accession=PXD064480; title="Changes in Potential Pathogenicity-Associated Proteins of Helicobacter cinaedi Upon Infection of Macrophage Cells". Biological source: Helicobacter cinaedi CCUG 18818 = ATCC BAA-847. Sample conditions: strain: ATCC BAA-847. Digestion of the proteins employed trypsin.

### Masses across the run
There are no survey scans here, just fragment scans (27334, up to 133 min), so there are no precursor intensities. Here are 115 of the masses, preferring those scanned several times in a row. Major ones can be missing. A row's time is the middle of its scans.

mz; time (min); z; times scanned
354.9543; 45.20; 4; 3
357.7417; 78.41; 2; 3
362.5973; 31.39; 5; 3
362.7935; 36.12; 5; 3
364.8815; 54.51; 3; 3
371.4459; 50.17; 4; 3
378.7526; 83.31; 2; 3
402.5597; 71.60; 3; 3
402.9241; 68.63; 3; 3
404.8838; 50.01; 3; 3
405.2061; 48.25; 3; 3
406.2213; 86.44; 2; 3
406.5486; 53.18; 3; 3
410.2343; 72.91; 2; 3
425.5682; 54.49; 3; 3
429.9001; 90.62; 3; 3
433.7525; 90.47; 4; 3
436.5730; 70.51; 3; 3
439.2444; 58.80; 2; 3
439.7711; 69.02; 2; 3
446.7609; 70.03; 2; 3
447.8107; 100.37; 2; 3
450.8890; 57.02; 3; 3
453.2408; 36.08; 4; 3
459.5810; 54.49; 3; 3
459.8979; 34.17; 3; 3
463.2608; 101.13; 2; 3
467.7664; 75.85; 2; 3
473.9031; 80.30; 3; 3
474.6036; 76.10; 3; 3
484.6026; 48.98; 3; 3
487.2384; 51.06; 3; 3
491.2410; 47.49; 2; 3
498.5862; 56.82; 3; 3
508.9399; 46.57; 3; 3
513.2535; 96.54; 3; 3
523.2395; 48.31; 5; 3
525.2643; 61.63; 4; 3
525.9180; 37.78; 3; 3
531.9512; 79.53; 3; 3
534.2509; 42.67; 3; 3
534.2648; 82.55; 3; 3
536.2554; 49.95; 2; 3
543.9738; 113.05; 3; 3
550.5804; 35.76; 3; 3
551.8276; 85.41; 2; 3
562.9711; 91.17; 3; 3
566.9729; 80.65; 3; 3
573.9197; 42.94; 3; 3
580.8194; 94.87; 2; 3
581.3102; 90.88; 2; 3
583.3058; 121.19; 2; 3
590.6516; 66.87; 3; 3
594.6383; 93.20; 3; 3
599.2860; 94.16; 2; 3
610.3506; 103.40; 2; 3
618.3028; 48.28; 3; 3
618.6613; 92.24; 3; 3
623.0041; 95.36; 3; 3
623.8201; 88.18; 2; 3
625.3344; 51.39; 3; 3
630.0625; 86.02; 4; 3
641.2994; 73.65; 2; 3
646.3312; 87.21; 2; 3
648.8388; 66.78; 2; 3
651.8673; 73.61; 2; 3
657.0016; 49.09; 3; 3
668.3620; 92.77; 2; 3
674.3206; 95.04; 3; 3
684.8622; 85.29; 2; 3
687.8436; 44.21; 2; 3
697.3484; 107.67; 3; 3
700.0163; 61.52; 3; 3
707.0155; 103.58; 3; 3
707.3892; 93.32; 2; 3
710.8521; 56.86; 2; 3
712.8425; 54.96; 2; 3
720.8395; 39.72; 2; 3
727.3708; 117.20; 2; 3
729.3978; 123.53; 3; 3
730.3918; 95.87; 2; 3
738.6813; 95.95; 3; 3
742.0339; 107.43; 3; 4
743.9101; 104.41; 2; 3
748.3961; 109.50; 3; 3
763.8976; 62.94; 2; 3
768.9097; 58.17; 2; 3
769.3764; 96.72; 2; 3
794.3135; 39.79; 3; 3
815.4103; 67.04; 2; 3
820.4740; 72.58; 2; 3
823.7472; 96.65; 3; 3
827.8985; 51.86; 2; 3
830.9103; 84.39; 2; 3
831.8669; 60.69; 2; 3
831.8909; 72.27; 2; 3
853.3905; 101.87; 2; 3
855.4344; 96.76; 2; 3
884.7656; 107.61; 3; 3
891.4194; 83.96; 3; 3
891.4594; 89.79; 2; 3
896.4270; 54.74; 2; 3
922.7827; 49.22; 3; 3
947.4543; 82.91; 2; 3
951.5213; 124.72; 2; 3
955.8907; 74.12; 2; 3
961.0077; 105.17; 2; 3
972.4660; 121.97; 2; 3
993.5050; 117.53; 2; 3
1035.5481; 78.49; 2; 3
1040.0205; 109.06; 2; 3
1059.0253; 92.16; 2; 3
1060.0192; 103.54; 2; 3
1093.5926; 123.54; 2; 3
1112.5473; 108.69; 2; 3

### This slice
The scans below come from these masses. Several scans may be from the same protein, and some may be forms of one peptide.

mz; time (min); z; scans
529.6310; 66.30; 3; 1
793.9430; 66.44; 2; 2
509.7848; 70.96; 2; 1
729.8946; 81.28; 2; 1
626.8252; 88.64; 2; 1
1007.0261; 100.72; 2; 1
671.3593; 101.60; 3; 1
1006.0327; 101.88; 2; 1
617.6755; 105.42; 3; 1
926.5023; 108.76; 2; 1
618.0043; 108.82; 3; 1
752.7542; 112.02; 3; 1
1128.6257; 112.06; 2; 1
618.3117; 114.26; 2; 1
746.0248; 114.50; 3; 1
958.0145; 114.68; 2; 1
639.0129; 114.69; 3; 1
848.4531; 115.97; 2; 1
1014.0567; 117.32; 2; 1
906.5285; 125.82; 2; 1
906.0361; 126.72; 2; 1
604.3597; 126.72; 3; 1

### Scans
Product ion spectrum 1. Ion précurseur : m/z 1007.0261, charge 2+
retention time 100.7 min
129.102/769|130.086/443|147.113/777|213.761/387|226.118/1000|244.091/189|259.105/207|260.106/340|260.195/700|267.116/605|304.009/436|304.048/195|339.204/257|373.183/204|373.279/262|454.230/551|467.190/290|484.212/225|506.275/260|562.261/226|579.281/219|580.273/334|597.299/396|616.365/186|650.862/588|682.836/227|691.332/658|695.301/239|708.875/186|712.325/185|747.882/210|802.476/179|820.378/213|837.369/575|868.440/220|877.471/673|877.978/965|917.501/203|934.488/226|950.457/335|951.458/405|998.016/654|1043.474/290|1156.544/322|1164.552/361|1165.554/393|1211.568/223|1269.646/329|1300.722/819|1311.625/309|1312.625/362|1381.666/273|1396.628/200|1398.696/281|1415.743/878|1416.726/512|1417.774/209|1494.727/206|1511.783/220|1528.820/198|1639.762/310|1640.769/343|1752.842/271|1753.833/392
Peak assignments: {"y1 +K": 147.113, "y2 +L": 260.195, "y3 +L": 373.279, "y5 +NE": 616.365, "y7 +SV": 802.476, "y8 +D": 917.501, "y11 +NLR": 1300.722, "y11 2+": 650.862, "y12 +N[Deamidated]": 1415.743, "y13 +L": 1528.820, "y15 2+ +PQ": 877.471, "y16 2+ +N": 934.488, "b3 +GSN": 259.105, "b5 +PQ": 484.212, "b6 +L": 597.299, "b7 +N[Deamidated]": 712.325, "b15": 1639.762, "b15 2+": 820.378, "b16 +L": 1752.842, "y1-H2O": 129.102, "y1-NH3": 130.086, "y12-NH3": 1398.696, "y13-NH3": 1511.783, "b5-NH3": 467.190, "b6-H2O": 579.281, "b6-NH3": 580.273, "b7-NH3": 695.301, "p-NH3 2+": 998.016, "internal-PQ": 226.118, "internal-NE": 244.091, "internal-PQL": 339.204, "internal-PQLN[Deamidated]": 454.230, "y15 2+ M+1": 877.978, "b15 M+1": 1640.769, "b16 M+1": 1753.833}
Assignment: GSNPQLN[Deamidated]NLRDSVNELLK selected as M+1 (prob. 90%)
Source protein: Methyl-accepting transducer domain-containing protein (HCBAA847_0440, A0AAI8MMK2)

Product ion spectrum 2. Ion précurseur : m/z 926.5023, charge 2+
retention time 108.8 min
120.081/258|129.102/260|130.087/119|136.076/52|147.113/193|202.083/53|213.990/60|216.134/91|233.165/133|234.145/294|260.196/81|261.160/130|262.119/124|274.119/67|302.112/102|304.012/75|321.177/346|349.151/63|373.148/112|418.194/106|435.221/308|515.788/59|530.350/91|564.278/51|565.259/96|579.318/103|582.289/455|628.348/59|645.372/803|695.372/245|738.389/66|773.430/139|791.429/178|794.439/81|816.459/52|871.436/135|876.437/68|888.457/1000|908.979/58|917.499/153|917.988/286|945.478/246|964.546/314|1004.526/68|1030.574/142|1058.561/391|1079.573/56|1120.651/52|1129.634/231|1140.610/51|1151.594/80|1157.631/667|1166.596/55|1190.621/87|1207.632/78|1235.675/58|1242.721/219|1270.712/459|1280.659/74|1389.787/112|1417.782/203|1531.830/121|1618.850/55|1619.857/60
Peak assignments: {"y1 +K": 147.113, "y2 +S": 234.145, "y3 +S": 321.177, "y4 +N": 435.221, "y5 +F": 582.289, "y6 +I": 695.372, "y7 +V": 794.439, "y9 +GI": 964.546, "y10 +N[Deamidated]": 1079.573, "y11 +Q": 1207.632, "b4": 530.350, "b5 +D": 645.372, "b6 +Q": 773.430, "b7 +N[Deamidated]": 888.457, "b8 +G": 945.478, "b9 +I": 1058.561, "b10 +V": 1157.631, "b10 2+": 579.318, "b11 +I": 1270.712, "b12 +F": 1417.782, "b13 +N": 1531.830, "b14 +S": 1618.850, "y1-H2O": 129.102, "y1-NH3": 130.087, "y2-H2O": 216.134, "y4-NH3": 418.194, "y5-H2O": 564.278, "y5-NH3": 565.259, "b5-NH3": 628.348, "b7-NH3": 871.436, "b10-NH3": 1140.610, "a9": 1030.574, "a10": 1129.634, "a11": 1242.721, "a12": 1389.787, "p-H2O 2+": 917.499, "p-NH3 2+": 917.988, "internal-NS": 202.083, "internal-FI-CO": 233.165, "internal-FI": 261.160, "internal-FN": 262.119, "internal-FNS": 349.151, "imm F": 120.081, "b14 M+1": 1619.857}
Assignment: RFIIDQN[Deamidated]GIVIFNSSK (prob. 99%)
Source protein: Methyl-accepting transducer domain-containing protein (HCBAA847_0440, A0AAI8MMK2)

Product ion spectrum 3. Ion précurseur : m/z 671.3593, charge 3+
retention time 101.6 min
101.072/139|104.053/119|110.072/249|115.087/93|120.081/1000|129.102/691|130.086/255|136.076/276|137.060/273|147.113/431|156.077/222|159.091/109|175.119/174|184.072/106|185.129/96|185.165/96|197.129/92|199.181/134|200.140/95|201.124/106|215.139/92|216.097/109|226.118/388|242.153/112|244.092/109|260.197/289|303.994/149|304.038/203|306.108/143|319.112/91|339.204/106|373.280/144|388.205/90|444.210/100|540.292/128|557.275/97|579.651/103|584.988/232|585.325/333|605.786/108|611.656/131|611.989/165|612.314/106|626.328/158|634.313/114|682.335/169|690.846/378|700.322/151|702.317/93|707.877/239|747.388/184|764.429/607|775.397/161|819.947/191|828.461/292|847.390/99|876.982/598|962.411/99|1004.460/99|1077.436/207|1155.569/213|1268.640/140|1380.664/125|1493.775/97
Peak assignments: {"y1 +K": 147.113, "y2 +L": 260.197, "y3 +L": 373.280, "y12 2+": 707.877, "y13 2+ +L": 764.429, "y14 2+ +Q": 828.461, "y15 2+ +P": 876.982, "y15 3+": 584.988, "y1-H2O": 129.102, "y1-NH3": 130.086, "y10-NH3 2+": 585.325, "y14-NH3 2+": 819.947, "internal-PQL": 339.204, "imm Q": 101.072}
Assignment: GSNPQLNNLRDSVNELLK selected as M+1 (prob. 90%)
Source protein: Methyl-accepting transducer domain-containing protein (HCBAA847_0440, A0AAI8MMK2)

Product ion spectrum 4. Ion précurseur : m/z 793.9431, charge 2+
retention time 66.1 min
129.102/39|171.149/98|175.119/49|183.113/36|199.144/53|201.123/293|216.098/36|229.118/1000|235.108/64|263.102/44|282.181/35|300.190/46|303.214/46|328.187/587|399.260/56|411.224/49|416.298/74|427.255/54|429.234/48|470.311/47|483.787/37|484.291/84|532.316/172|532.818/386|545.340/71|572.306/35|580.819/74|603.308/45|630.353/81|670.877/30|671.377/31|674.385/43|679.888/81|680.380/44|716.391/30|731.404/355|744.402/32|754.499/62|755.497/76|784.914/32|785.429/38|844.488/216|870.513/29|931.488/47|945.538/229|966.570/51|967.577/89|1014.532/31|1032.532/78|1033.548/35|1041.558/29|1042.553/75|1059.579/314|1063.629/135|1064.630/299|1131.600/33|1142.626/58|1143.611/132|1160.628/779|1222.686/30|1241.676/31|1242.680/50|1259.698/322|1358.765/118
Peak assignments: {"y2 +RK": 303.214, "y3 +I": 416.298, "y4 +E": 545.340, "y5 +E": 674.385, "y6 +G": 731.404, "y7 +L": 844.488, "y8 +T": 945.538, "y9 +N": 1059.579, "y10 +T": 1160.628, "y10 2+": 580.819, "y11 +V": 1259.698, "y11 2+": 630.353, "y12 +V": 1358.765, "y12 2+": 679.888, "y13 2+ +E": 744.402, "b2 +VE": 229.118, "b3 +V": 328.187, "b4 +V": 427.255, "y1-H2O": 129.102, "y10-H2O": 1142.626, "y10-NH3": 1143.611, "y10-NH3 2+": 572.306, "y11-H2O": 1241.676, "y11-NH3": 1242.680, "y12-H2O 2+": 670.877, "y12-NH3 2+": 671.377, "a2": 201.123, "a3": 300.190, "a4": 399.260, "p-NH3 2+": 785.429, "internal-VV-CO": 171.149, "internal-VV": 199.144, "internal-TN": 216.098, "internal-EVVT": 429.234}
Assignment: VEVVTNTLGEEIRK (prob. 99%)
Source protein: Methyl-accepting transducer domain-containing protein (HCBAA847_0440, A0AAI8MMK2)

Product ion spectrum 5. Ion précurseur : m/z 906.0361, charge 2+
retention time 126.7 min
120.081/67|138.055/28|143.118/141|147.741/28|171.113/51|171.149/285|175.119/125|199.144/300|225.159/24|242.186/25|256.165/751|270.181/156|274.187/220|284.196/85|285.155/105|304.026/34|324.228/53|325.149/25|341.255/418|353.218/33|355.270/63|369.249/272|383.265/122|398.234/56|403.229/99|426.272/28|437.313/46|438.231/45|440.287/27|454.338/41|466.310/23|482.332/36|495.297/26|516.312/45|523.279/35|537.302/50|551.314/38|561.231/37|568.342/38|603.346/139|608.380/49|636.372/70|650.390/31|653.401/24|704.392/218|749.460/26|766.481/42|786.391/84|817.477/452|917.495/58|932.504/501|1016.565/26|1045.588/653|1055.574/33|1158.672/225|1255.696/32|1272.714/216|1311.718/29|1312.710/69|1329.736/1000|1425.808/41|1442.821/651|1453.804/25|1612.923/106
Peak assignments: {"y1 +R": 175.119, "y2 +V": 274.187, "y3 +E": 403.229, "y4 +I": 516.312, "y5 +S": 603.346, "y6 +T": 704.392, "y7 +L": 817.477, "y8 +D": 932.504, "y9 +L": 1045.588, "y10 +L": 1158.672, "y11 +N": 1272.714, "y12 +G": 1329.736, "y13 +I": 1442.821, "y15 +GI": 1612.923, "b2 +VV": 199.144, "b3 +G": 256.165, "b4 +I": 369.249, "b5 +I": 482.332, "b7 +GN": 653.401, "b8 +L": 766.481, "y11-NH3": 1255.696, "y12-H2O": 1311.718, "y12-NH3": 1312.710, "b7-NH3": 636.372, "b8-NH3": 749.460, "a2": 171.149, "a4": 341.255, "a5": 454.338, "internal-GI-CO": 143.118, "internal-GI": 171.113, "internal-VGI": 270.181, "internal-GII": 284.196, "internal-IGN": 285.155, "internal-VGII": 383.265}
Assignment: VVGIIGNLLDLTSIEVR (prob. 99%)
Source protein: Methyl-accepting transducer domain-containing protein (HCBAA847_0440, A0AAI8MMK2)

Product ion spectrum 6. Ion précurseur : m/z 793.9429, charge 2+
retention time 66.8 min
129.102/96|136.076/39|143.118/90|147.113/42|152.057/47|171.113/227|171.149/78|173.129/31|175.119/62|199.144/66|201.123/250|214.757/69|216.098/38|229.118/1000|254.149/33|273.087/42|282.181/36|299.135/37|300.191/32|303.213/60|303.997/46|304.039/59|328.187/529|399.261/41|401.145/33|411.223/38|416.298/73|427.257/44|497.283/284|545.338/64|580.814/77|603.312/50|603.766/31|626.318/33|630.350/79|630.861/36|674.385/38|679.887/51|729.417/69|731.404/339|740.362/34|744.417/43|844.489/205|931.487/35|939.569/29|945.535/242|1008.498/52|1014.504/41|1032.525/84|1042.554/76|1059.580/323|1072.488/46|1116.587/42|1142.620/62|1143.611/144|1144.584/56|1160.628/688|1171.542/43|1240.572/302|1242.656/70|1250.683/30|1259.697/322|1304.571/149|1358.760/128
The same precursor as scan 4. Recurring here: scan 4's y9, y10, y10 2+, y11, y11 2+, y12, y12 2+ and y13 2+.
Peak assignments: {"y1 +K": 147.113, "y2 +R": 303.213, "y3 +I": 416.298, "y4 +E": 545.338, "y5 +E": 674.385, "y6 +G": 731.404, "y7 +L": 844.489, "y8 +T": 945.535, "y9 +N": 1059.580, "y10 +T": 1160.628, "y10 2+": 580.814, "y11 +V": 1259.697, "y11 2+": 630.350, "y12 +V": 1358.760, "y12 2+": 679.887, "y13 2+ +E": 744.417, "b2 +VE": 229.118, "b3 +V": 328.187, "b4 +V": 427.257, "b10": 1042.554, "y1-H2O": 129.102, "y10-H2O": 1142.620, "y10-NH3": 1143.611, "y11-NH3": 1242.656, "a2": 201.123, "a3": 300.191, "a4": 399.261, "internal-LG-CO": 143.118, "internal-LG": 171.113, "internal-VV-CO": 171.149, "internal-VV": 199.144, "internal-TN": 216.098}
Assignment: VEVVTNTLGEEIRK (prob. 99%)
Source protein: Methyl-accepting transducer domain-containing protein (HCBAA847_0440, A0AAI8MMK2)

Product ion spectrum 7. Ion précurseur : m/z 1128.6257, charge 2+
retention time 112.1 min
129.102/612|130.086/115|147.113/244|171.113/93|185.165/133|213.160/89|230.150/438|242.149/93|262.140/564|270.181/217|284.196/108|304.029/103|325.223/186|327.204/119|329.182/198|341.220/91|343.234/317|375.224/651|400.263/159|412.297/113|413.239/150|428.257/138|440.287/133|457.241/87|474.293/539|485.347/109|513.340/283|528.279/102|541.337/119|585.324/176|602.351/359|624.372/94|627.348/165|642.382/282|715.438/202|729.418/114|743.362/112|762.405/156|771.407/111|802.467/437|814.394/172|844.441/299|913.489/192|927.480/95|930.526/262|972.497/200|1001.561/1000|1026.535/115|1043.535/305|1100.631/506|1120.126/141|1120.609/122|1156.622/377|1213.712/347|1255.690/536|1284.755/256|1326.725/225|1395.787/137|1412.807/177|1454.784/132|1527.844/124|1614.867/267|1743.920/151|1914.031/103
Peak assignments: {"y1 +K": 147.113, "y2 +D": 262.140, "y3 +I": 375.224, "y4 +V": 474.293, "y5 +Q": 602.351, "y6 +L": 715.438, "y7 +S": 802.467, "y8 +Q": 930.526, "y9 +A": 1001.561, "y10 +V": 1100.631, "y11 +L": 1213.712, "y12 +A": 1284.755, "y13 +Q": 1412.807, "y14 +D": 1527.844, "y15 +S": 1614.867, "y16 +E": 1743.920, "y18 +GL": 1914.031, "b2 +TK": 230.150, "b3 +L": 343.234, "b5 +GL": 513.340, "b6 +E": 642.382, "b7 +S": 729.418, "b8 +D": 844.441, "b9 +Q": 972.497, "b10 +A": 1043.535, "b11 +L": 1156.622, "b12 +V": 1255.690, "b13 +A": 1326.725, "b14 +Q": 1454.784, "b15 2+ +S": 771.407, "y1-H2O": 129.102, "y1-NH3": 130.086, "y5-NH3": 585.324, "y13-NH3": 1395.787, "b3-H2O": 325.223, "b6-H2O": 624.372, "b15-H2O 2+": 762.405, "a5": 485.347, "internal-LG": 171.113, "internal-LV-CO": 185.165, "internal-LV": 213.160, "internal-LQ": 242.149, "internal-LGL": 284.196, "internal-QSL": 329.182, "internal-LQV": 341.220, "internal-LGLE": 413.239, "internal-QSLQ": 457.241}
Assignment: TKLGLESDQALVAQSLQVIDK (prob. 99%)
Source protein: Methyl-accepting transducer domain-containing protein (HCBAA847_0440, A0AAI8MMK2)

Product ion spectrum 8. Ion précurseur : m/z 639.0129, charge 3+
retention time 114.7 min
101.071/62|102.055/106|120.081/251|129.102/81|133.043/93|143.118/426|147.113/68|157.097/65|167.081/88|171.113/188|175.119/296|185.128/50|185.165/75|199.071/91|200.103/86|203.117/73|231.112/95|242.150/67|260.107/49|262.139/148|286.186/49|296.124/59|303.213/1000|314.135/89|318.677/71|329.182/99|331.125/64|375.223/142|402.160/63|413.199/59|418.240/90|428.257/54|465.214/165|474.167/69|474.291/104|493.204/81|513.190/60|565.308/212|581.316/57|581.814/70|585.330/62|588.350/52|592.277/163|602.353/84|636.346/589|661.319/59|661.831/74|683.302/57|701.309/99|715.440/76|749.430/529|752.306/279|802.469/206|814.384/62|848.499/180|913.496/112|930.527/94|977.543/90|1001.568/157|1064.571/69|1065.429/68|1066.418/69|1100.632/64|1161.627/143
Peak assignments: {"y1 +K": 147.113, "y2 +D": 262.139, "y3 +I": 375.223, "y4 +V": 474.291, "y5 +Q": 602.353, "y6 +L": 715.440, "y7 +S": 802.469, "y8 +Q": 930.527, "y9 +A": 1001.568, "y10 +V": 1100.632, "b2 +GL": 171.113, "b7": 701.309, "b8 +L": 814.384, "y1-H2O": 129.102, "y5-NH3": 585.330, "y8-NH3": 913.496, "b7-H2O": 683.302, "a2": 143.118, "internal-QSL": 329.182, "internal-SDQ": 331.125, "internal-SDQA": 402.160, "imm Q": 101.071, "imm E": 102.055}
Assignment: GLESDQALVAQSLQVIDK selected as M+1 (prob. 99%)
Source protein: Methyl-accepting transducer domain-containing protein (HCBAA847_0440, A0AAI8MMK2)

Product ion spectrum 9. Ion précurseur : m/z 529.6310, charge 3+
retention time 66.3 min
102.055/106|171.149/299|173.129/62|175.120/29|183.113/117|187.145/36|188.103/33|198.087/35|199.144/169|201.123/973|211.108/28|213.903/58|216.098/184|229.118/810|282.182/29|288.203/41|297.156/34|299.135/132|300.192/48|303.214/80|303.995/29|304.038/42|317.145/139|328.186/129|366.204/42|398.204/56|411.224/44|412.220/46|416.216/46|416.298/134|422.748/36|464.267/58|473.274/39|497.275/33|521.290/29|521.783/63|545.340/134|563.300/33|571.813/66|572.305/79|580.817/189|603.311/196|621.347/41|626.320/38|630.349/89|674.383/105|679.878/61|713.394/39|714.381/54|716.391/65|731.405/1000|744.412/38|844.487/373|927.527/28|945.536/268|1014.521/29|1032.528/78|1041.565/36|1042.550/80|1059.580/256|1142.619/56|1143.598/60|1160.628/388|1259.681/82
The same neutral mass as scan 6, in a different charge state and at about the same time. Recurring here: that scan's y6, y7, y8, y9, y10, y10 2+, y11 2+ and y13 2+.
Peak assignments: {"y2 +RK": 303.214, "y3 +I": 416.298, "y4 +E": 545.340, "y5 +E": 674.383, "y6 +G": 731.405, "y6 2+": 366.204, "y7 +L": 844.487, "y7 2+": 422.748, "y8 +T": 945.536, "y8 2+": 473.274, "y9 +N": 1059.580, "y10 +T": 1160.628, "y10 2+": 580.817, "y11 2+ +V": 630.349, "y13 2+ +EV": 744.412, "b2 +VE": 229.118, "b3 +V": 328.186, "b10": 1042.550, "y6-H2O": 713.394, "y6-NH3": 714.381, "y8-H2O": 927.527, "y8-H2O 2+": 464.267, "y9-H2O": 1041.565, "y9-H2O 2+": 521.290, "y9-NH3 2+": 521.783, "y10-H2O": 1142.619, "y10-NH3": 1143.598, "y10-H2O 2+": 571.813, "y10-NH3 2+": 572.305, "y11-H2O 2+": 621.347, "b2-H2O": 211.108, "a2": 201.123, "a3": 300.192, "internal-VV-CO": 171.149, "internal-TN-CO": 188.103, "internal-TN-H2O": 198.087, "internal-VV": 199.144, "internal-TN": 216.098, "internal-TNT-H2O": 299.135, "internal-TNT": 317.145, "internal-VTNT": 416.216, "imm E": 102.055}
Assignment: VEVVTNTLGEEIRK (prob. 99%)
Source protein: Methyl-accepting transducer domain-containing protein (HCBAA847_0440, A0AAI8MMK2)

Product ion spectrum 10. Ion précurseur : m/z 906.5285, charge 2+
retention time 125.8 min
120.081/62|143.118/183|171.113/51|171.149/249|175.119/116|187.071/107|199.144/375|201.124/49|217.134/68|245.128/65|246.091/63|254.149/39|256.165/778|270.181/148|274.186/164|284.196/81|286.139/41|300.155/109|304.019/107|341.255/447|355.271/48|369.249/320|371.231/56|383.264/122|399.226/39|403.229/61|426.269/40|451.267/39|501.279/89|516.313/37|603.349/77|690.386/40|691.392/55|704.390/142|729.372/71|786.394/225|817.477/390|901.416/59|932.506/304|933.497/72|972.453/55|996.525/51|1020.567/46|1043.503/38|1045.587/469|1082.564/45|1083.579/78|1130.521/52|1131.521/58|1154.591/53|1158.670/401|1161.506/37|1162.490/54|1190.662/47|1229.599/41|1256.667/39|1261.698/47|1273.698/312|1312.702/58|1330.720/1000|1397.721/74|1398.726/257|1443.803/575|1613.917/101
Compared with scan 5, this peptide measures about 0.98 Da heavier. Recurring here: that scan's y3, y4, y5, y6, y7, y8, y9 and y10. Moved by the same mass: that scan's y11 to 1273.698, y12 to 1330.720, y13 to 1443.803, y15 to 1613.917.
Peak assignments: {"y1 +R": 175.119, "y2 +V": 274.186, "y3 +E": 403.229, "y4 +I": 516.313, "y5 +S": 603.349, "y6 +T": 704.390, "y7 +L": 817.477, "y8 +D": 932.506, "y9 +L": 1045.587, "y10 +L": 1158.670, "y11 +N[Deamidated]": 1273.698, "y12 +G": 1330.720, "y13 +I": 1443.803, "y15 +GI": 1613.917, "b2 +VV": 199.144, "b3 +G": 256.165, "b4 +I": 369.249, "y11-NH3": 1256.667, "y12-H2O": 1312.702, "a2": 171.149, "a4": 341.255, "internal-GI-CO": 143.118, "internal-GI": 171.113, "internal-SI": 201.124, "internal-VGI": 270.181, "internal-GII": 284.196, "internal-IGN[Deamidated]": 286.139, "internal-VGII": 383.264, "internal-IIGN[Deamidated]": 399.226}
Assignment: VVGIIGN[Deamidated]LLDLTSIEVR (prob. 99%)
Source protein: Methyl-accepting transducer domain-containing protein (HCBAA847_0440, A0AAI8MMK2)

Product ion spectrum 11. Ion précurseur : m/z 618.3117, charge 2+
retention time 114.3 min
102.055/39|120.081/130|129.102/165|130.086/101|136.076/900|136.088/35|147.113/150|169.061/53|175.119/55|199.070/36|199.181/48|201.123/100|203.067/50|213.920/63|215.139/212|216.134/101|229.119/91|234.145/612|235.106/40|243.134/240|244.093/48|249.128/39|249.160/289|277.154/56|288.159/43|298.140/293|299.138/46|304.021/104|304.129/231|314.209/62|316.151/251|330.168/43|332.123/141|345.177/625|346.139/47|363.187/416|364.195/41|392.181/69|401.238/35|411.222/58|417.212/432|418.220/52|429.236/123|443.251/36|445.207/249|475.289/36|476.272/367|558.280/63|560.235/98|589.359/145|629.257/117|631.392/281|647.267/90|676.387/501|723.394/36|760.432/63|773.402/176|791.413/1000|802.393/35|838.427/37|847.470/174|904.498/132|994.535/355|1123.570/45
Peak assignments: {"y1 +K": 147.113, "y2 +S": 234.145, "y3 +E": 363.187, "y4 +I": 476.272, "y5 +L": 589.359, "y6 +S": 676.387, "y7 +D": 791.413, "y8 +I": 904.498, "b2 +[Gln->pyro-Glu]-QG": 169.061, "b3 +Y": 332.123, "b4 +I": 445.207, "b5 +D": 560.235, "b6 +S": 647.267, "y1-H2O": 129.102, "y1-NH3": 130.086, "y2-H2O": 216.134, "y3-H2O": 345.177, "y7-H2O": 773.402, "b6-H2O": 629.257, "a3": 304.129, "a4": 417.212, "internal-SL": 201.123, "internal-DS": 203.067, "internal-IE-CO": 215.139, "internal-ID": 229.119, "internal-IE": 243.134, "internal-YI-CO": 249.160, "internal-YI": 277.154, "internal-IDS-H2O": 298.140, "internal-SLI": 314.209, "internal-IDS": 316.151, "internal-IES": 330.168, "internal-YID": 392.181, "internal-IDSL": 429.236, "internal-SLIE": 443.251, "imm E": 102.055, "imm Y": 136.076}
Assignment: [Gln->pyro-Glu]-QGYIDSLIESK (prob. 99%)
Source protein: Methyl-accepting transducer domain-containing protein (HCBAA847_0440, A0AAI8MMK2)

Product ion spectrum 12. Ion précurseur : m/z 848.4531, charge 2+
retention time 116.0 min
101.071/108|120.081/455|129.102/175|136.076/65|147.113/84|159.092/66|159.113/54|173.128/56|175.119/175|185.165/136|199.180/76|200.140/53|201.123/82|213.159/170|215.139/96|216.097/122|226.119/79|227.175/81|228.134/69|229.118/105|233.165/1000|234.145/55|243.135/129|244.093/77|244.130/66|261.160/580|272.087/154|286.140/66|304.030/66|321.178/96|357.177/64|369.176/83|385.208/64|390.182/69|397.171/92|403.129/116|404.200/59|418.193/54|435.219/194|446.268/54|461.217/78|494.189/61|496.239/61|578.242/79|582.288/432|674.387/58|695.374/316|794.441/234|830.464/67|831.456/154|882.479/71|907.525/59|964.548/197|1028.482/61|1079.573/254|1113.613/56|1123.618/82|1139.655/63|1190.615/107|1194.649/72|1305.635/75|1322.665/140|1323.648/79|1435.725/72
Against scan 2, this peptide measures about 156.10 Da lighter. The peaks in common include scan 2's y2, y3, y4, y5, y6, y7, y9 and y10.
Peak assignments: {"y1 +K": 147.113, "y2 +S": 234.145, "y3 +S": 321.178, "y4 +N": 435.219, "y5 +F": 582.288, "y6 +I": 695.374, "y7 +V": 794.441, "y8 +I": 907.525, "y9 +G": 964.548, "y10 +N[Deamidated]": 1079.573, "y12 +DQ": 1322.665, "b2 +FI": 261.160, "y1-H2O": 129.102, "y4-NH3": 418.193, "y11-NH3": 1190.615, "y12-NH3": 1305.635, "a2": 233.165, "internal-IV-CO": 185.165, "internal-II-CO": 199.180, "internal-ID-CO": 201.123, "internal-IV": 213.159, "internal-DQ-CO": 216.097, "internal-II": 227.175, "internal-ID": 229.118, "internal-DQ": 244.093, "internal-N[Deamidated]GI": 286.140, "internal-IDQ": 357.177, "internal-N[Deamidated]GIV": 385.208, "imm Q": 101.071, "imm F": 120.081}
Assignment: FIIDQN[Deamidated]GIVIFNSSK (prob. 99%)
Source protein: Methyl-accepting transducer domain-containing protein (HCBAA847_0440, A0AAI8MMK2)

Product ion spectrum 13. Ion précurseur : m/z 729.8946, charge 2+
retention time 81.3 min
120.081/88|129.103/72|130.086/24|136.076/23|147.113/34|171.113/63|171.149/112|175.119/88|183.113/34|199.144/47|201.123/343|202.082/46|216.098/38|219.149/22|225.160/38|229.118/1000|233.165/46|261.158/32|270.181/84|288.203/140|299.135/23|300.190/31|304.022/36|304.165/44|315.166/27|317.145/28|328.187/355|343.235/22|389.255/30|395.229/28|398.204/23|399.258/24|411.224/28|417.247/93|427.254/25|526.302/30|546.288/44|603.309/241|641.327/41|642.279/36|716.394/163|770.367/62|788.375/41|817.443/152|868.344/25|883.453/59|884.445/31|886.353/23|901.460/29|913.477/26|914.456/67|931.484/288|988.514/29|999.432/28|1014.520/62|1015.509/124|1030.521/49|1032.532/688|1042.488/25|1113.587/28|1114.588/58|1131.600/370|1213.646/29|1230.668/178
Against scan 9, the neutral mass is about 128.10 Da lighter. Recurring here: scan 9's b2 and b3. Shifted by that mass: scan 9's y2 to 175.119 (y1 here), y3 to 288.203 (y2 here), y4 to 417.247 (y3 here), y5 to 546.288 (y4 here), y6 to 603.309 (y5 here).
Peak assignments: {"y1 +R": 175.119, "y2 +I": 288.203, "y3 +E": 417.247, "y4 +E": 546.288, "y5 +G": 603.309, "y6 +L": 716.394, "y7 +T": 817.443, "y8 +N": 931.484, "y9 +T": 1032.532, "y10 +V": 1131.600, "y11 +V": 1230.668, "b2 +VE": 229.118, "b3 +V": 328.187, "b4 +V": 427.254, "y8-H2O": 913.477, "y8-NH3": 914.456, "y9-H2O": 1014.520, "y9-NH3": 1015.509, "y10-H2O": 1113.587, "y11-NH3": 1213.646, "a2": 201.123, "a3": 300.190, "a4": 399.258, "internal-LG": 171.113, "internal-VV-CO": 171.149, "internal-VV": 199.144, "internal-TN": 216.098, "internal-TNT-H2O": 299.135, "internal-VTN": 315.166, "internal-TNT": 317.145}
Assignment: VEVVTNTLGEEIR (prob. 99%)
Source protein: Methyl-accepting transducer domain-containing protein (HCBAA847_0440, A0AAI8MMK2)

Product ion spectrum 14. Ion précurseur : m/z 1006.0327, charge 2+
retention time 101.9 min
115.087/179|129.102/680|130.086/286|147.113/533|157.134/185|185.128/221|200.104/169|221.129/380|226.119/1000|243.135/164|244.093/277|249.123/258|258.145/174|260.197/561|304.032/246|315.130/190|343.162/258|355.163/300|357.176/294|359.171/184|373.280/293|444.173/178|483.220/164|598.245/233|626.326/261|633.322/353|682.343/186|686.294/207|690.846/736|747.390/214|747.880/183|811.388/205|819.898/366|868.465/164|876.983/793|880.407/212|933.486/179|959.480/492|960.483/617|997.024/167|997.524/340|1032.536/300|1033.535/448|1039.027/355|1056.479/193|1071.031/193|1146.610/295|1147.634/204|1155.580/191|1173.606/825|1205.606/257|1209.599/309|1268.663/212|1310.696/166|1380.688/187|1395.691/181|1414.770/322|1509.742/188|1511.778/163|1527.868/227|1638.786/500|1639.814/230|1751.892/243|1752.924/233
Peak assignments: {"y1 +K": 147.113, "y2 +L": 260.197, "y3 +L": 373.280, "y12": 1414.770, "y13 +L": 1527.868, "y15 2+ +PQ": 876.983, "b11": 1209.599, "b13 +SV": 1395.691, "b14 +N": 1509.742, "b15 +E": 1638.786, "b15 2+": 819.898, "b16 +L": 1751.892, "y1-H2O": 129.102, "y1-NH3": 130.086, "y15-NH3 2+": 868.465, "b15-NH3 2+": 811.388, "p-H2O 2+": 997.024, "p-NH3 2+": 997.524, "internal-VNE": 343.162, "internal-NEL": 357.176}
Assignment: GSNPQLNNLRDSVNELLK (prob. 99%)
Source protein: Methyl-accepting transducer domain-containing protein (HCBAA847_0440, A0AAI8MMK2)
Probable second peptide in the scan: AQDEIEILDNIPQEQDSNPTQTQEQK (3+, m/z 1004.48): b2 200.104, b3 315.130, b4 444.173, y5 633.322, y8 959.480

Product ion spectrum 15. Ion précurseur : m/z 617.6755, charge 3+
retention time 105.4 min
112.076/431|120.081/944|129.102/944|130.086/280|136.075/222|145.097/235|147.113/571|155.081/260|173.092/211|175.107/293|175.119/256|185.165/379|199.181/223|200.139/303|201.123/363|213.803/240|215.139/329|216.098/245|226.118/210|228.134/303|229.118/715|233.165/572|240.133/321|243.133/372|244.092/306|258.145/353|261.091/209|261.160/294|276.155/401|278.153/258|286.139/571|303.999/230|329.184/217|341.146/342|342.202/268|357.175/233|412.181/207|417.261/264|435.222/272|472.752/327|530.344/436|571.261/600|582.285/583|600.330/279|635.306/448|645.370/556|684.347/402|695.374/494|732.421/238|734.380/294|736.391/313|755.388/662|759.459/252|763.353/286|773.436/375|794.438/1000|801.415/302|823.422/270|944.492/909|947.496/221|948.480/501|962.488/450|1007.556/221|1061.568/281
Compared with scan 2, the neutral mass is about 0.99 Da lighter. Shared peaks include scan 2's b4, b5, b6, y1, y4, y5, y6 and y7. Shifted by that mass: scan 2's b8 to 944.492.
Peak assignments: {"y1 +K": 147.113, "y4 +NSS": 435.222, "y5 +F": 582.285, "y6 +I": 695.374, "y7 +V": 794.438, "b3 +RFI": 417.261, "b4 +I": 530.344, "b5 +D": 645.370, "b6 +Q": 773.436, "b8 +NG": 944.492, "b8 2+": 472.752, "y1-H2O": 129.102, "y1-NH3": 130.086, "y10-NH3": 1061.568, "internal-IID": 342.202, "internal-IDQ": 357.175, "imm F": 120.081}
Assignment: RFIIDQNGIVIFNSSK (prob. 99%)
Source protein: Methyl-accepting transducer domain-containing protein (HCBAA847_0440, A0AAI8MMK2)

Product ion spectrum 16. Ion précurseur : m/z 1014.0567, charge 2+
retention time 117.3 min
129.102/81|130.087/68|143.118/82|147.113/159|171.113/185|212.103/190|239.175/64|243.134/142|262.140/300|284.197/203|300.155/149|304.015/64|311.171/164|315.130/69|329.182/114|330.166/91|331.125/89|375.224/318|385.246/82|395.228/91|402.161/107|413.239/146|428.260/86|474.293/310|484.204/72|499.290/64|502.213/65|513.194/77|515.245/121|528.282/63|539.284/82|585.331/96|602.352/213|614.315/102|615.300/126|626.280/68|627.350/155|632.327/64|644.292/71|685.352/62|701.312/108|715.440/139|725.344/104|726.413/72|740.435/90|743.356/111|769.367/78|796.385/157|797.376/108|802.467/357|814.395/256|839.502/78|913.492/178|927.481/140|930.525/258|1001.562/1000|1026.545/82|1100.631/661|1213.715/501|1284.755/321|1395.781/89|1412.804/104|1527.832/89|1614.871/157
Compared with scan 7, this peptide measures about 229.14 Da lighter. The peaks in common include that scan's y8, y9, y10, y11, y12, y13, y14 and y15. Moved by the same mass: that scan's b5 to 284.197 (b3 here), b6 to 413.239 (b4 here), b8 to 615.300 (b6 here), b9 to 743.356 (b7 here), b10 to 814.395 (b8 here).
Peak assignments: {"y1 +K": 147.113, "y2 +D": 262.140, "y3 +I": 375.224, "y4 +V": 474.293, "y5 +Q": 602.352, "y6 +L": 715.440, "y7 +S": 802.467, "y8 +Q": 930.525, "y9 +A": 1001.562, "y10 +V": 1100.631, "y11 +L": 1213.715, "y12 +A": 1284.755, "y13 +Q": 1412.804, "y14 +D": 1527.832, "y15 +S": 1614.871, "b2 +LG": 171.113, "b3 +L": 284.197, "b4 +E": 413.239, "b6 +SD": 615.300, "b7 +Q": 743.356, "b8 +A": 814.395, "b9 +L": 927.481, "b10 +V": 1026.545, "y1-H2O": 129.102, "y1-NH3": 130.087, "y8-NH3": 913.492, "y13-NH3": 1395.781, "b4-H2O": 395.228, "b7-H2O": 725.344, "b8-H2O": 796.385, "a2": 143.118, "a4": 385.246, "internal-LE": 243.134, "internal-GLE": 300.155, "internal-QSL-H2O": 311.171, "internal-DQA": 315.130, "internal-QSL": 329.182, "internal-LES": 330.166, "internal-SDQ": 331.125, "internal-SDQA": 402.161}
Assignment: LGLESDQALVAQSLQVIDK (prob. 99%)
Source protein: Methyl-accepting transducer domain-containing protein (HCBAA847_0440, A0AAI8MMK2)

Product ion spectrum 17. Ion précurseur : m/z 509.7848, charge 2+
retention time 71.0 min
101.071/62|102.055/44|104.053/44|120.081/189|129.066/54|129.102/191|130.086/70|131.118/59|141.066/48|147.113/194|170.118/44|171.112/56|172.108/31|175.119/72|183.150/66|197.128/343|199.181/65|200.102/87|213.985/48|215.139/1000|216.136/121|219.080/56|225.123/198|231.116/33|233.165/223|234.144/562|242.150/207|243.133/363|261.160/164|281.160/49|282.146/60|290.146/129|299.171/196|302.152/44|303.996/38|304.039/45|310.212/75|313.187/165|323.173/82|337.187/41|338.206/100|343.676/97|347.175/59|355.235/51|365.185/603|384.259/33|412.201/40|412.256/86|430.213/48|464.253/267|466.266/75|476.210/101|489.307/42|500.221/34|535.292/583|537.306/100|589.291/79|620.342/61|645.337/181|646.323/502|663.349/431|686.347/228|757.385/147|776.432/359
Peak assignments: {"y1 +K": 147.113, "y2 +S": 234.144, "y3 +M": 365.185, "y4 +V": 464.253, "y5 +A": 535.292, "y6 +Q": 663.349, "y7 +I": 776.432, "b2 +EL": 243.133, "y1-H2O": 129.102, "y1-NH3": 130.086, "y2-H2O": 216.136, "y3-H2O": 347.175, "y6-H2O": 645.337, "y6-NH3": 646.323, "y6-H2O 2+": 323.173, "b2-H2O": 225.123, "b3-H2O": 338.206, "b4-H2O": 466.266, "b5-H2O": 537.306, "a1": 102.055, "a2": 215.139, "internal-AV": 171.112, "internal-QA-CO": 172.108, "internal-QA": 200.102, "internal-MS": 219.080, "internal-VM": 231.116, "internal-IQ": 242.150, "internal-QAV": 299.171, "internal-AVM": 302.152, "internal-IQA": 313.187, "internal-LIQ": 355.235, "internal-IQAV": 412.256, "internal-QAVM": 430.213, "imm Q": 101.071, "imm M": 104.053}
Assignment: ELIQAVMSK (prob. 99%)
Source protein: Methyl-accepting transducer domain-containing protein (HCBAA847_0440, A0AAI8MMK2)
Probable second peptide in the scan: FLAPIADDR (2+, m/z 509.27): y1 175.119, b2 261.160, y2 290.146, y4 476.210, y5 589.291, y6 686.347, y7 757.385

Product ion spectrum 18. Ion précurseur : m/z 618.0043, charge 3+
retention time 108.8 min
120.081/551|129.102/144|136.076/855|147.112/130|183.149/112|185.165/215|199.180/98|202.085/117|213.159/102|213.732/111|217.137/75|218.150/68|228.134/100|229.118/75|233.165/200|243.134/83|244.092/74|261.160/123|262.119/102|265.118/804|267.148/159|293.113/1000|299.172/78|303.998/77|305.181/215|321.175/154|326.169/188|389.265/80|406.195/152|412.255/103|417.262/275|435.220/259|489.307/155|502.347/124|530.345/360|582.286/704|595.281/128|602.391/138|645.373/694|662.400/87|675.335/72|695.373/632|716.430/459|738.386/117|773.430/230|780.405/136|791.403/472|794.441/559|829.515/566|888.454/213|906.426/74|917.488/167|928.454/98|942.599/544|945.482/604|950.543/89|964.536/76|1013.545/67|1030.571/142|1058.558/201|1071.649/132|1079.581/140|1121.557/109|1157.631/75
Same neutral mass as scan 2, in a different charge state and at about the same time. The peaks in common include scan 2's y1, y3, y4, y5, y6, y7, y9 and y10.
Peak assignments: {"y1 +K": 147.112, "y3 +SS": 321.175, "y4 +N": 435.220, "y5 +F": 582.286, "y6 +I": 695.373, "y7 +V": 794.441, "y9 +GI": 964.536, "y10 +N[Deamidated]": 1079.581, "b3 +RFI": 417.262, "b4 +I": 530.345, "b5 +D": 645.373, "b6 +Q": 773.430, "b7 +N[Deamidated]": 888.454, "b8 +G": 945.482, "b9 +I": 1058.558, "b10 +V": 1157.631, "y1-H2O": 129.102, "b8-NH3": 928.454, "a3": 389.265, "a4": 502.347, "a8": 917.488, "a9": 1030.571, "imm F": 120.081}
Assignment: RFIIDQN[Deamidated]GIVIFNSSK (prob. 99%)
Source protein: Methyl-accepting transducer domain-containing protein (HCBAA847_0440, A0AAI8MMK2)

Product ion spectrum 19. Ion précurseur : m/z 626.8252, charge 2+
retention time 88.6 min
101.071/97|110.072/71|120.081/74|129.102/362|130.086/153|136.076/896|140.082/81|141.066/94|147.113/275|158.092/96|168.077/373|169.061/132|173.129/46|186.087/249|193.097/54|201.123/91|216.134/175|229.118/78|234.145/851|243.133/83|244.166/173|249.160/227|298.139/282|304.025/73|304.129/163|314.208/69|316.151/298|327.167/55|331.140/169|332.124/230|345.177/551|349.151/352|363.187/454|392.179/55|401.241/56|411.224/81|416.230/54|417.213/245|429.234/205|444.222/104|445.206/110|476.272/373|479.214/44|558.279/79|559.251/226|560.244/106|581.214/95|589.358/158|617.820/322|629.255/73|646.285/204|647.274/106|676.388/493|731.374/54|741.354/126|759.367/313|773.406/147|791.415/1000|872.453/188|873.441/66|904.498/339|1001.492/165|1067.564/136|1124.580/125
Compared with scan 11, the neutral mass is about 17.03 Da heavier. The peaks in common include that scan's y1, y2, y3, y4, y5, y6, y7 and y8. Shifted by that mass: that scan's b2 to 186.087, b3 to 349.151.
Peak assignments: {"y1 +K": 147.113, "y2 +S": 234.145, "y3 +E": 363.187, "y4 +I": 476.272, "y5 +L": 589.358, "y6 +S": 676.388, "y7 +D": 791.415, "y8 +I": 904.498, "y9 +Y": 1067.564, "y10 +G": 1124.580, "b2 +QG": 186.087, "b3 +Y": 349.151, "y1-H2O": 129.102, "y1-NH3": 130.086, "y2-H2O": 216.134, "y3-H2O": 345.177, "y7-H2O": 773.406, "b2-H2O": 168.077, "b2-NH3": 169.061, "b3-H2O": 331.140, "b3-NH3": 332.124, "b4-H2O": 444.222, "b4-NH3": 445.206, "b5-H2O": 559.251, "b6-H2O": 646.285, "b7-H2O": 759.367, "b8-H2O": 872.453, "b8-NH3": 873.441, "b9-H2O": 1001.492, "a1": 101.071, "a2": 158.092, "p-H2O 2+": 617.820, "internal-SL-CO": 173.129, "internal-SL": 201.123, "internal-ID": 229.118, "internal-IE": 243.133, "internal-IDS-H2O": 298.139, "internal-SLI": 314.208, "internal-IDS": 316.151, "internal-YID": 392.179, "internal-IDSL": 429.234, "internal-YIDS": 479.214, "imm Y": 136.076}
Assignment: QGYIDSLIESK (prob. 99%)
Source protein: Methyl-accepting transducer domain-containing protein (HCBAA847_0440, A0AAI8MMK2)

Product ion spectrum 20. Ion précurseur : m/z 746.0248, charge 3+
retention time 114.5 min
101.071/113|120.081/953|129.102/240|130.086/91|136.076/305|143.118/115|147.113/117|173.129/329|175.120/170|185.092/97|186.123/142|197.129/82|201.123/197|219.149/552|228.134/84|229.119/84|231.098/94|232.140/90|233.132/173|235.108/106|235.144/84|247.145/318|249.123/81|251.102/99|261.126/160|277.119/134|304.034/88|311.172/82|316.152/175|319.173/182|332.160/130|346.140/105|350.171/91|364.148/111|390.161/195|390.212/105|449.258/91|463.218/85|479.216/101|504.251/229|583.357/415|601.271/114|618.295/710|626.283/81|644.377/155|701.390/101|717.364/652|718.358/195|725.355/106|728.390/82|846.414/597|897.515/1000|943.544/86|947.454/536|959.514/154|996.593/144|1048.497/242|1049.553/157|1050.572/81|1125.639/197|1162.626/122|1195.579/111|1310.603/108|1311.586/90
Peak assignments: {"y1 +R": 175.120, "y2 +G": 232.140, "y3 +S": 319.173, "y4 +A": 390.212, "y5 +N": 504.251, "y6 +N": 618.295, "y7 +V": 717.364, "y8 +E": 846.414, "y9 +T": 947.454, "y10 +T": 1048.497, "y11 +F": 1195.579, "y12 +D": 1310.603, "b2 +VF": 247.145, "b4 +ES": 463.218, "b5 +Y": 626.283, "b6 +V": 725.355, "y6-NH3": 601.271, "a2": 219.149, "internal-SL-CO": 173.129, "internal-SL": 201.123, "internal-LD": 229.119, "internal-TE": 231.098, "internal-FT": 249.123, "internal-SY": 251.102, "internal-FE": 277.119, "internal-SLD": 316.152, "internal-SYV-H2O": 332.160, "internal-FES-H2O": 346.140, "internal-SYV": 350.171, "internal-FES": 364.148, "internal-ESYV": 479.216, "imm F": 120.081, "imm Y": 136.076}
Assignment: VFESYVSLDFTTEVNNASGR selected as M+1 (prob. 99%)
Source protein: Methyl-accepting transducer domain-containing protein (HCBAA847_0440, A0AAI8MMK2)

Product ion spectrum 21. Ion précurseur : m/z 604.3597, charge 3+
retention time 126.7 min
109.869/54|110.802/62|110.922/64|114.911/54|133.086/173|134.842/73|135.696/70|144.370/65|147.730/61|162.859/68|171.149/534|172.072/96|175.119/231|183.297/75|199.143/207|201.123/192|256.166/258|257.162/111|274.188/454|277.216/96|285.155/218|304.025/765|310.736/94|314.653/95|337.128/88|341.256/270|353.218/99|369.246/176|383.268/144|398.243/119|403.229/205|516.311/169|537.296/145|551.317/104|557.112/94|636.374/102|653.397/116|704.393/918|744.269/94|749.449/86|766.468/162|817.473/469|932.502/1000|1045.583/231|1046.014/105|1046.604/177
The same neutral mass as scan 5, in a different charge state and at about the same time. Recurring here: that scan's y1, y2, y3, y4, y6, y7, y8 and y9.
Peak assignments: {"y1 +R": 175.119, "y2 +V": 274.188, "y3 +E": 403.229, "y4 +I": 516.311, "y6 +TS": 704.393, "y7 +L": 817.473, "y8 +D": 932.502, "y9 +L": 1045.583, "b2 +VV": 199.143, "b3 +G": 256.166, "b4 +I": 369.246, "b7 +IGN": 653.397, "b8 +L": 766.468, "y2-NH3": 257.162, "b7-NH3": 636.374, "b8-NH3": 749.449, "a2": 171.149, "a4": 341.256, "internal-GN": 172.072, "internal-SI": 201.123, "internal-IGN": 285.155}
Assignment: VVGIIGNLLDLTSIEVR (prob. 99%)
Source protein: Methyl-accepting transducer domain-containing protein (HCBAA847_0440, A0AAI8MMK2)

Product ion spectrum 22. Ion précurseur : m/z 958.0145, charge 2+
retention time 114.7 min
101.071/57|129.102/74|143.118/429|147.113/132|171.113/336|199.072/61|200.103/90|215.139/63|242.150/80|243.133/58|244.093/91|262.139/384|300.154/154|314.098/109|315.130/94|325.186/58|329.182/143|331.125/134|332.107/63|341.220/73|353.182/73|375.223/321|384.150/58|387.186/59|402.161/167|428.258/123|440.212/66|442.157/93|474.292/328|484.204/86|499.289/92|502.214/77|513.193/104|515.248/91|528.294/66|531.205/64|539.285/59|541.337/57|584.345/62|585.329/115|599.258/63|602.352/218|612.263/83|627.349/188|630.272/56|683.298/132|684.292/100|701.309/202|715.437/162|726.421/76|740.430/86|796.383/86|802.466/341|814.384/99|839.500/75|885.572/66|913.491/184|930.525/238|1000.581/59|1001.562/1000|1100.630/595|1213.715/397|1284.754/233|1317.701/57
Peak assignments: {"y1 +K": 147.113, "y2 +D": 262.139, "y3 +I": 375.223, "y4 +V": 474.292, "y5 +Q": 602.352, "y6 +L": 715.437, "y7 +S": 802.466, "y8 +Q": 930.525, "y9 +A": 1001.562, "y10 +V": 1100.630, "y11 +L": 1213.715, "y12 +A": 1284.754, "b2 +GL": 171.113, "b3 +E": 300.154, "b4 +S": 387.186, "b5 +D": 502.214, "b6 +Q": 630.272, "b7 +A": 701.309, "y1-H2O": 129.102, "y5-H2O": 584.345, "y5-NH3": 585.329, "y8-NH3": 913.491, "b5-H2O": 484.204, "b6-H2O": 612.263, "b7-H2O": 683.298, "b8-H2O": 796.383, "a2": 143.118, "internal-QA": 200.103, "internal-LE-CO": 215.139, "internal-LQ": 242.150, "internal-LE": 243.133, "internal-DQ": 244.093, "internal-ESD-H2O": 314.098, "internal-DQA": 315.130, "internal-QSL": 329.182, "internal-SDQ": 331.125, "internal-ESD": 332.107, "internal-LQV": 341.220, "internal-SDQA": 402.161, "imm Q": 101.071}
Assignment: GLESDQALVAQSLQVIDK selected as M+1 (prob. 99%)
Source protein: Methyl-accepting transducer domain-containing protein (HCBAA847_0440, A0AAI8MMK2)

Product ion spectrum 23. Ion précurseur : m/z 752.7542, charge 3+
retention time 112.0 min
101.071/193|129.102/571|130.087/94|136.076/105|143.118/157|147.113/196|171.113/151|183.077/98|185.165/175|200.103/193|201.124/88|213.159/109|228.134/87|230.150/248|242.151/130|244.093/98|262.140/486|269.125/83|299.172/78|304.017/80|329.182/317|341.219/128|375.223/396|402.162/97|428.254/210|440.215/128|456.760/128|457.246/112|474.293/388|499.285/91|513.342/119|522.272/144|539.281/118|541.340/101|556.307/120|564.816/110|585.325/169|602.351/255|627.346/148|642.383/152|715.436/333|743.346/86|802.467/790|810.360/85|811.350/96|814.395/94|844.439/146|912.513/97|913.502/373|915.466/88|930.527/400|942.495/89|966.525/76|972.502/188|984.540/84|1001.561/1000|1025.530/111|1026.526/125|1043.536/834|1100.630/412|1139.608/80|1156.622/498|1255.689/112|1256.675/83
The same neutral mass as scan 7, at another charge and at about the same time. The peaks in common include that scan's y3, y4, y5, y6, y7, y8, y9 and y10.
Peak assignments: {"y1 +K": 147.113, "y2 +D": 262.140, "y3 +I": 375.223, "y4 +V": 474.293, "y5 +Q": 602.351, "y6 +L": 715.436, "y7 +S": 802.467, "y8 +Q": 930.527, "y9 +A": 1001.561, "y10 +V": 1100.630, "b2 +TK": 230.150, "b5 +LGL": 513.342, "b6 +E": 642.383, "b8 +SD": 844.439, "b9 +Q": 972.502, "b10 +A": 1043.536, "b10 2+": 522.272, "b11 +L": 1156.622, "b12 +V": 1255.689, "y1-H2O": 129.102, "y1-NH3": 130.087, "y5-NH3": 585.325, "y8-H2O": 912.513, "y8-NH3": 913.502, "y8-H2O 2+": 456.760, "y9-NH3": 984.540, "b10-H2O": 1025.530, "internal-LG-CO": 143.118, "internal-LG": 171.113, "internal-LV-CO": 185.165, "internal-QA": 200.103, "internal-SL": 201.124, "internal-LV": 213.159, "internal-QV": 228.134, "internal-LQ": 242.151, "internal-DQ": 244.093, "internal-VAQ": 299.172, "internal-QSL": 329.182, "internal-LQV": 341.219, "internal-SDQA": 402.162, "internal-SLQV": 428.254, "imm Q": 101.071, "b10-H2O M+1": 1026.526}
Assignment: TKLGLESDQALVAQSLQVIDK (prob. 99%)
Source protein: Methyl-accepting transducer domain-containing protein (HCBAA847_0440, A0AAI8MMK2)

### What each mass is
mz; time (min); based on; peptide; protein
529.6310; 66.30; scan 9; VEVVTNTLGEEIRK; Methyl-accepting transducer domain-containing protein (A0AAI8MMK2)
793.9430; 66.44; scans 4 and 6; VEVVTNTLGEEIRK; Methyl-accepting transducer domain-containing protein (A0AAI8MMK2)
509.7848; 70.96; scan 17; ELIQAVMSK; Methyl-accepting transducer domain-containing protein (A0AAI8MMK2)
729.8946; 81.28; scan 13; VEVVTNTLGEEIR; Methyl-accepting transducer domain-containing protein (A0AAI8MMK2)
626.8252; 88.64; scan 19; QGYIDSLIESK; Methyl-accepting transducer domain-containing protein (A0AAI8MMK2)
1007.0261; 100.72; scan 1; GSNPQLN[Deamidated]NLRDSVNELLK selected as M+1; Methyl-accepting transducer domain-containing protein (A0AAI8MMK2)
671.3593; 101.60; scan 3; GSNPQLNNLRDSVNELLK selected as M+1; Methyl-accepting transducer domain-containing protein (A0AAI8MMK2)
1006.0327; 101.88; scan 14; GSNPQLNNLRDSVNELLK; Methyl-accepting transducer domain-containing protein (A0AAI8MMK2)
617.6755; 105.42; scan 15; RFIIDQNGIVIFNSSK; Methyl-accepting transducer domain-containing protein (A0AAI8MMK2)
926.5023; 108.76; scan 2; RFIIDQN[Deamidated]GIVIFNSSK; Methyl-accepting transducer domain-containing protein (A0AAI8MMK2)
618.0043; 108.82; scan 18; RFIIDQN[Deamidated]GIVIFNSSK; Methyl-accepting transducer domain-containing protein (A0AAI8MMK2)
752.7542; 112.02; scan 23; TKLGLESDQALVAQSLQVIDK; Methyl-accepting transducer domain-containing protein (A0AAI8MMK2)
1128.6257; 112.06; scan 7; TKLGLESDQALVAQSLQVIDK; Methyl-accepting transducer domain-containing protein (A0AAI8MMK2)
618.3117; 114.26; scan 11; [Gln->pyro-Glu]-QGYIDSLIESK; Methyl-accepting transducer domain-containing protein (A0AAI8MMK2)
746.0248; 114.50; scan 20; VFESYVSLDFTTEVNNASGR selected as M+1; Methyl-accepting transducer domain-containing protein (A0AAI8MMK2)
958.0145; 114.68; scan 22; GLESDQALVAQSLQVIDK selected as M+1; Methyl-accepting transducer domain-containing protein (A0AAI8MMK2)
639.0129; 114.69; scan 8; GLESDQALVAQSLQVIDK selected as M+1; Methyl-accepting transducer domain-containing protein (A0AAI8MMK2)
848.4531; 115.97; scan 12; FIIDQN[Deamidated]GIVIFNSSK; Methyl-accepting transducer domain-containing protein (A0AAI8MMK2)
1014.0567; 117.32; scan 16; LGLESDQALVAQSLQVIDK; Methyl-accepting transducer domain-containing protein (A0AAI8MMK2)
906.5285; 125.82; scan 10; VVGIIGN[Deamidated]LLDLTSIEVR; Methyl-accepting transducer domain-containing protein (A0AAI8MMK2)
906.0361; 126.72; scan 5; VVGIIGNLLDLTSIEVR; Methyl-accepting transducer domain-containing protein (A0AAI8MMK2)
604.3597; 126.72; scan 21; VVGIIGNLLDLTSIEVR; Methyl-accepting transducer domain-containing protein (A0AAI8MMK2)

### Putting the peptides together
- Scans 1, 2, 3, 4, 5, 6, 7, 8, 9, 10, 11, 12, 13, 14, 15, 16, 17, 18, 19, 20, 21, 22 and 23: 12 peptides of Methyl-accepting transducer domain-containing protein (HCBAA847_0440, A0AAI8MMK2). These scans cover residues 206-222, 236-251, 273-281, 409-429, 432-460 and 476-509 of its 705 residues.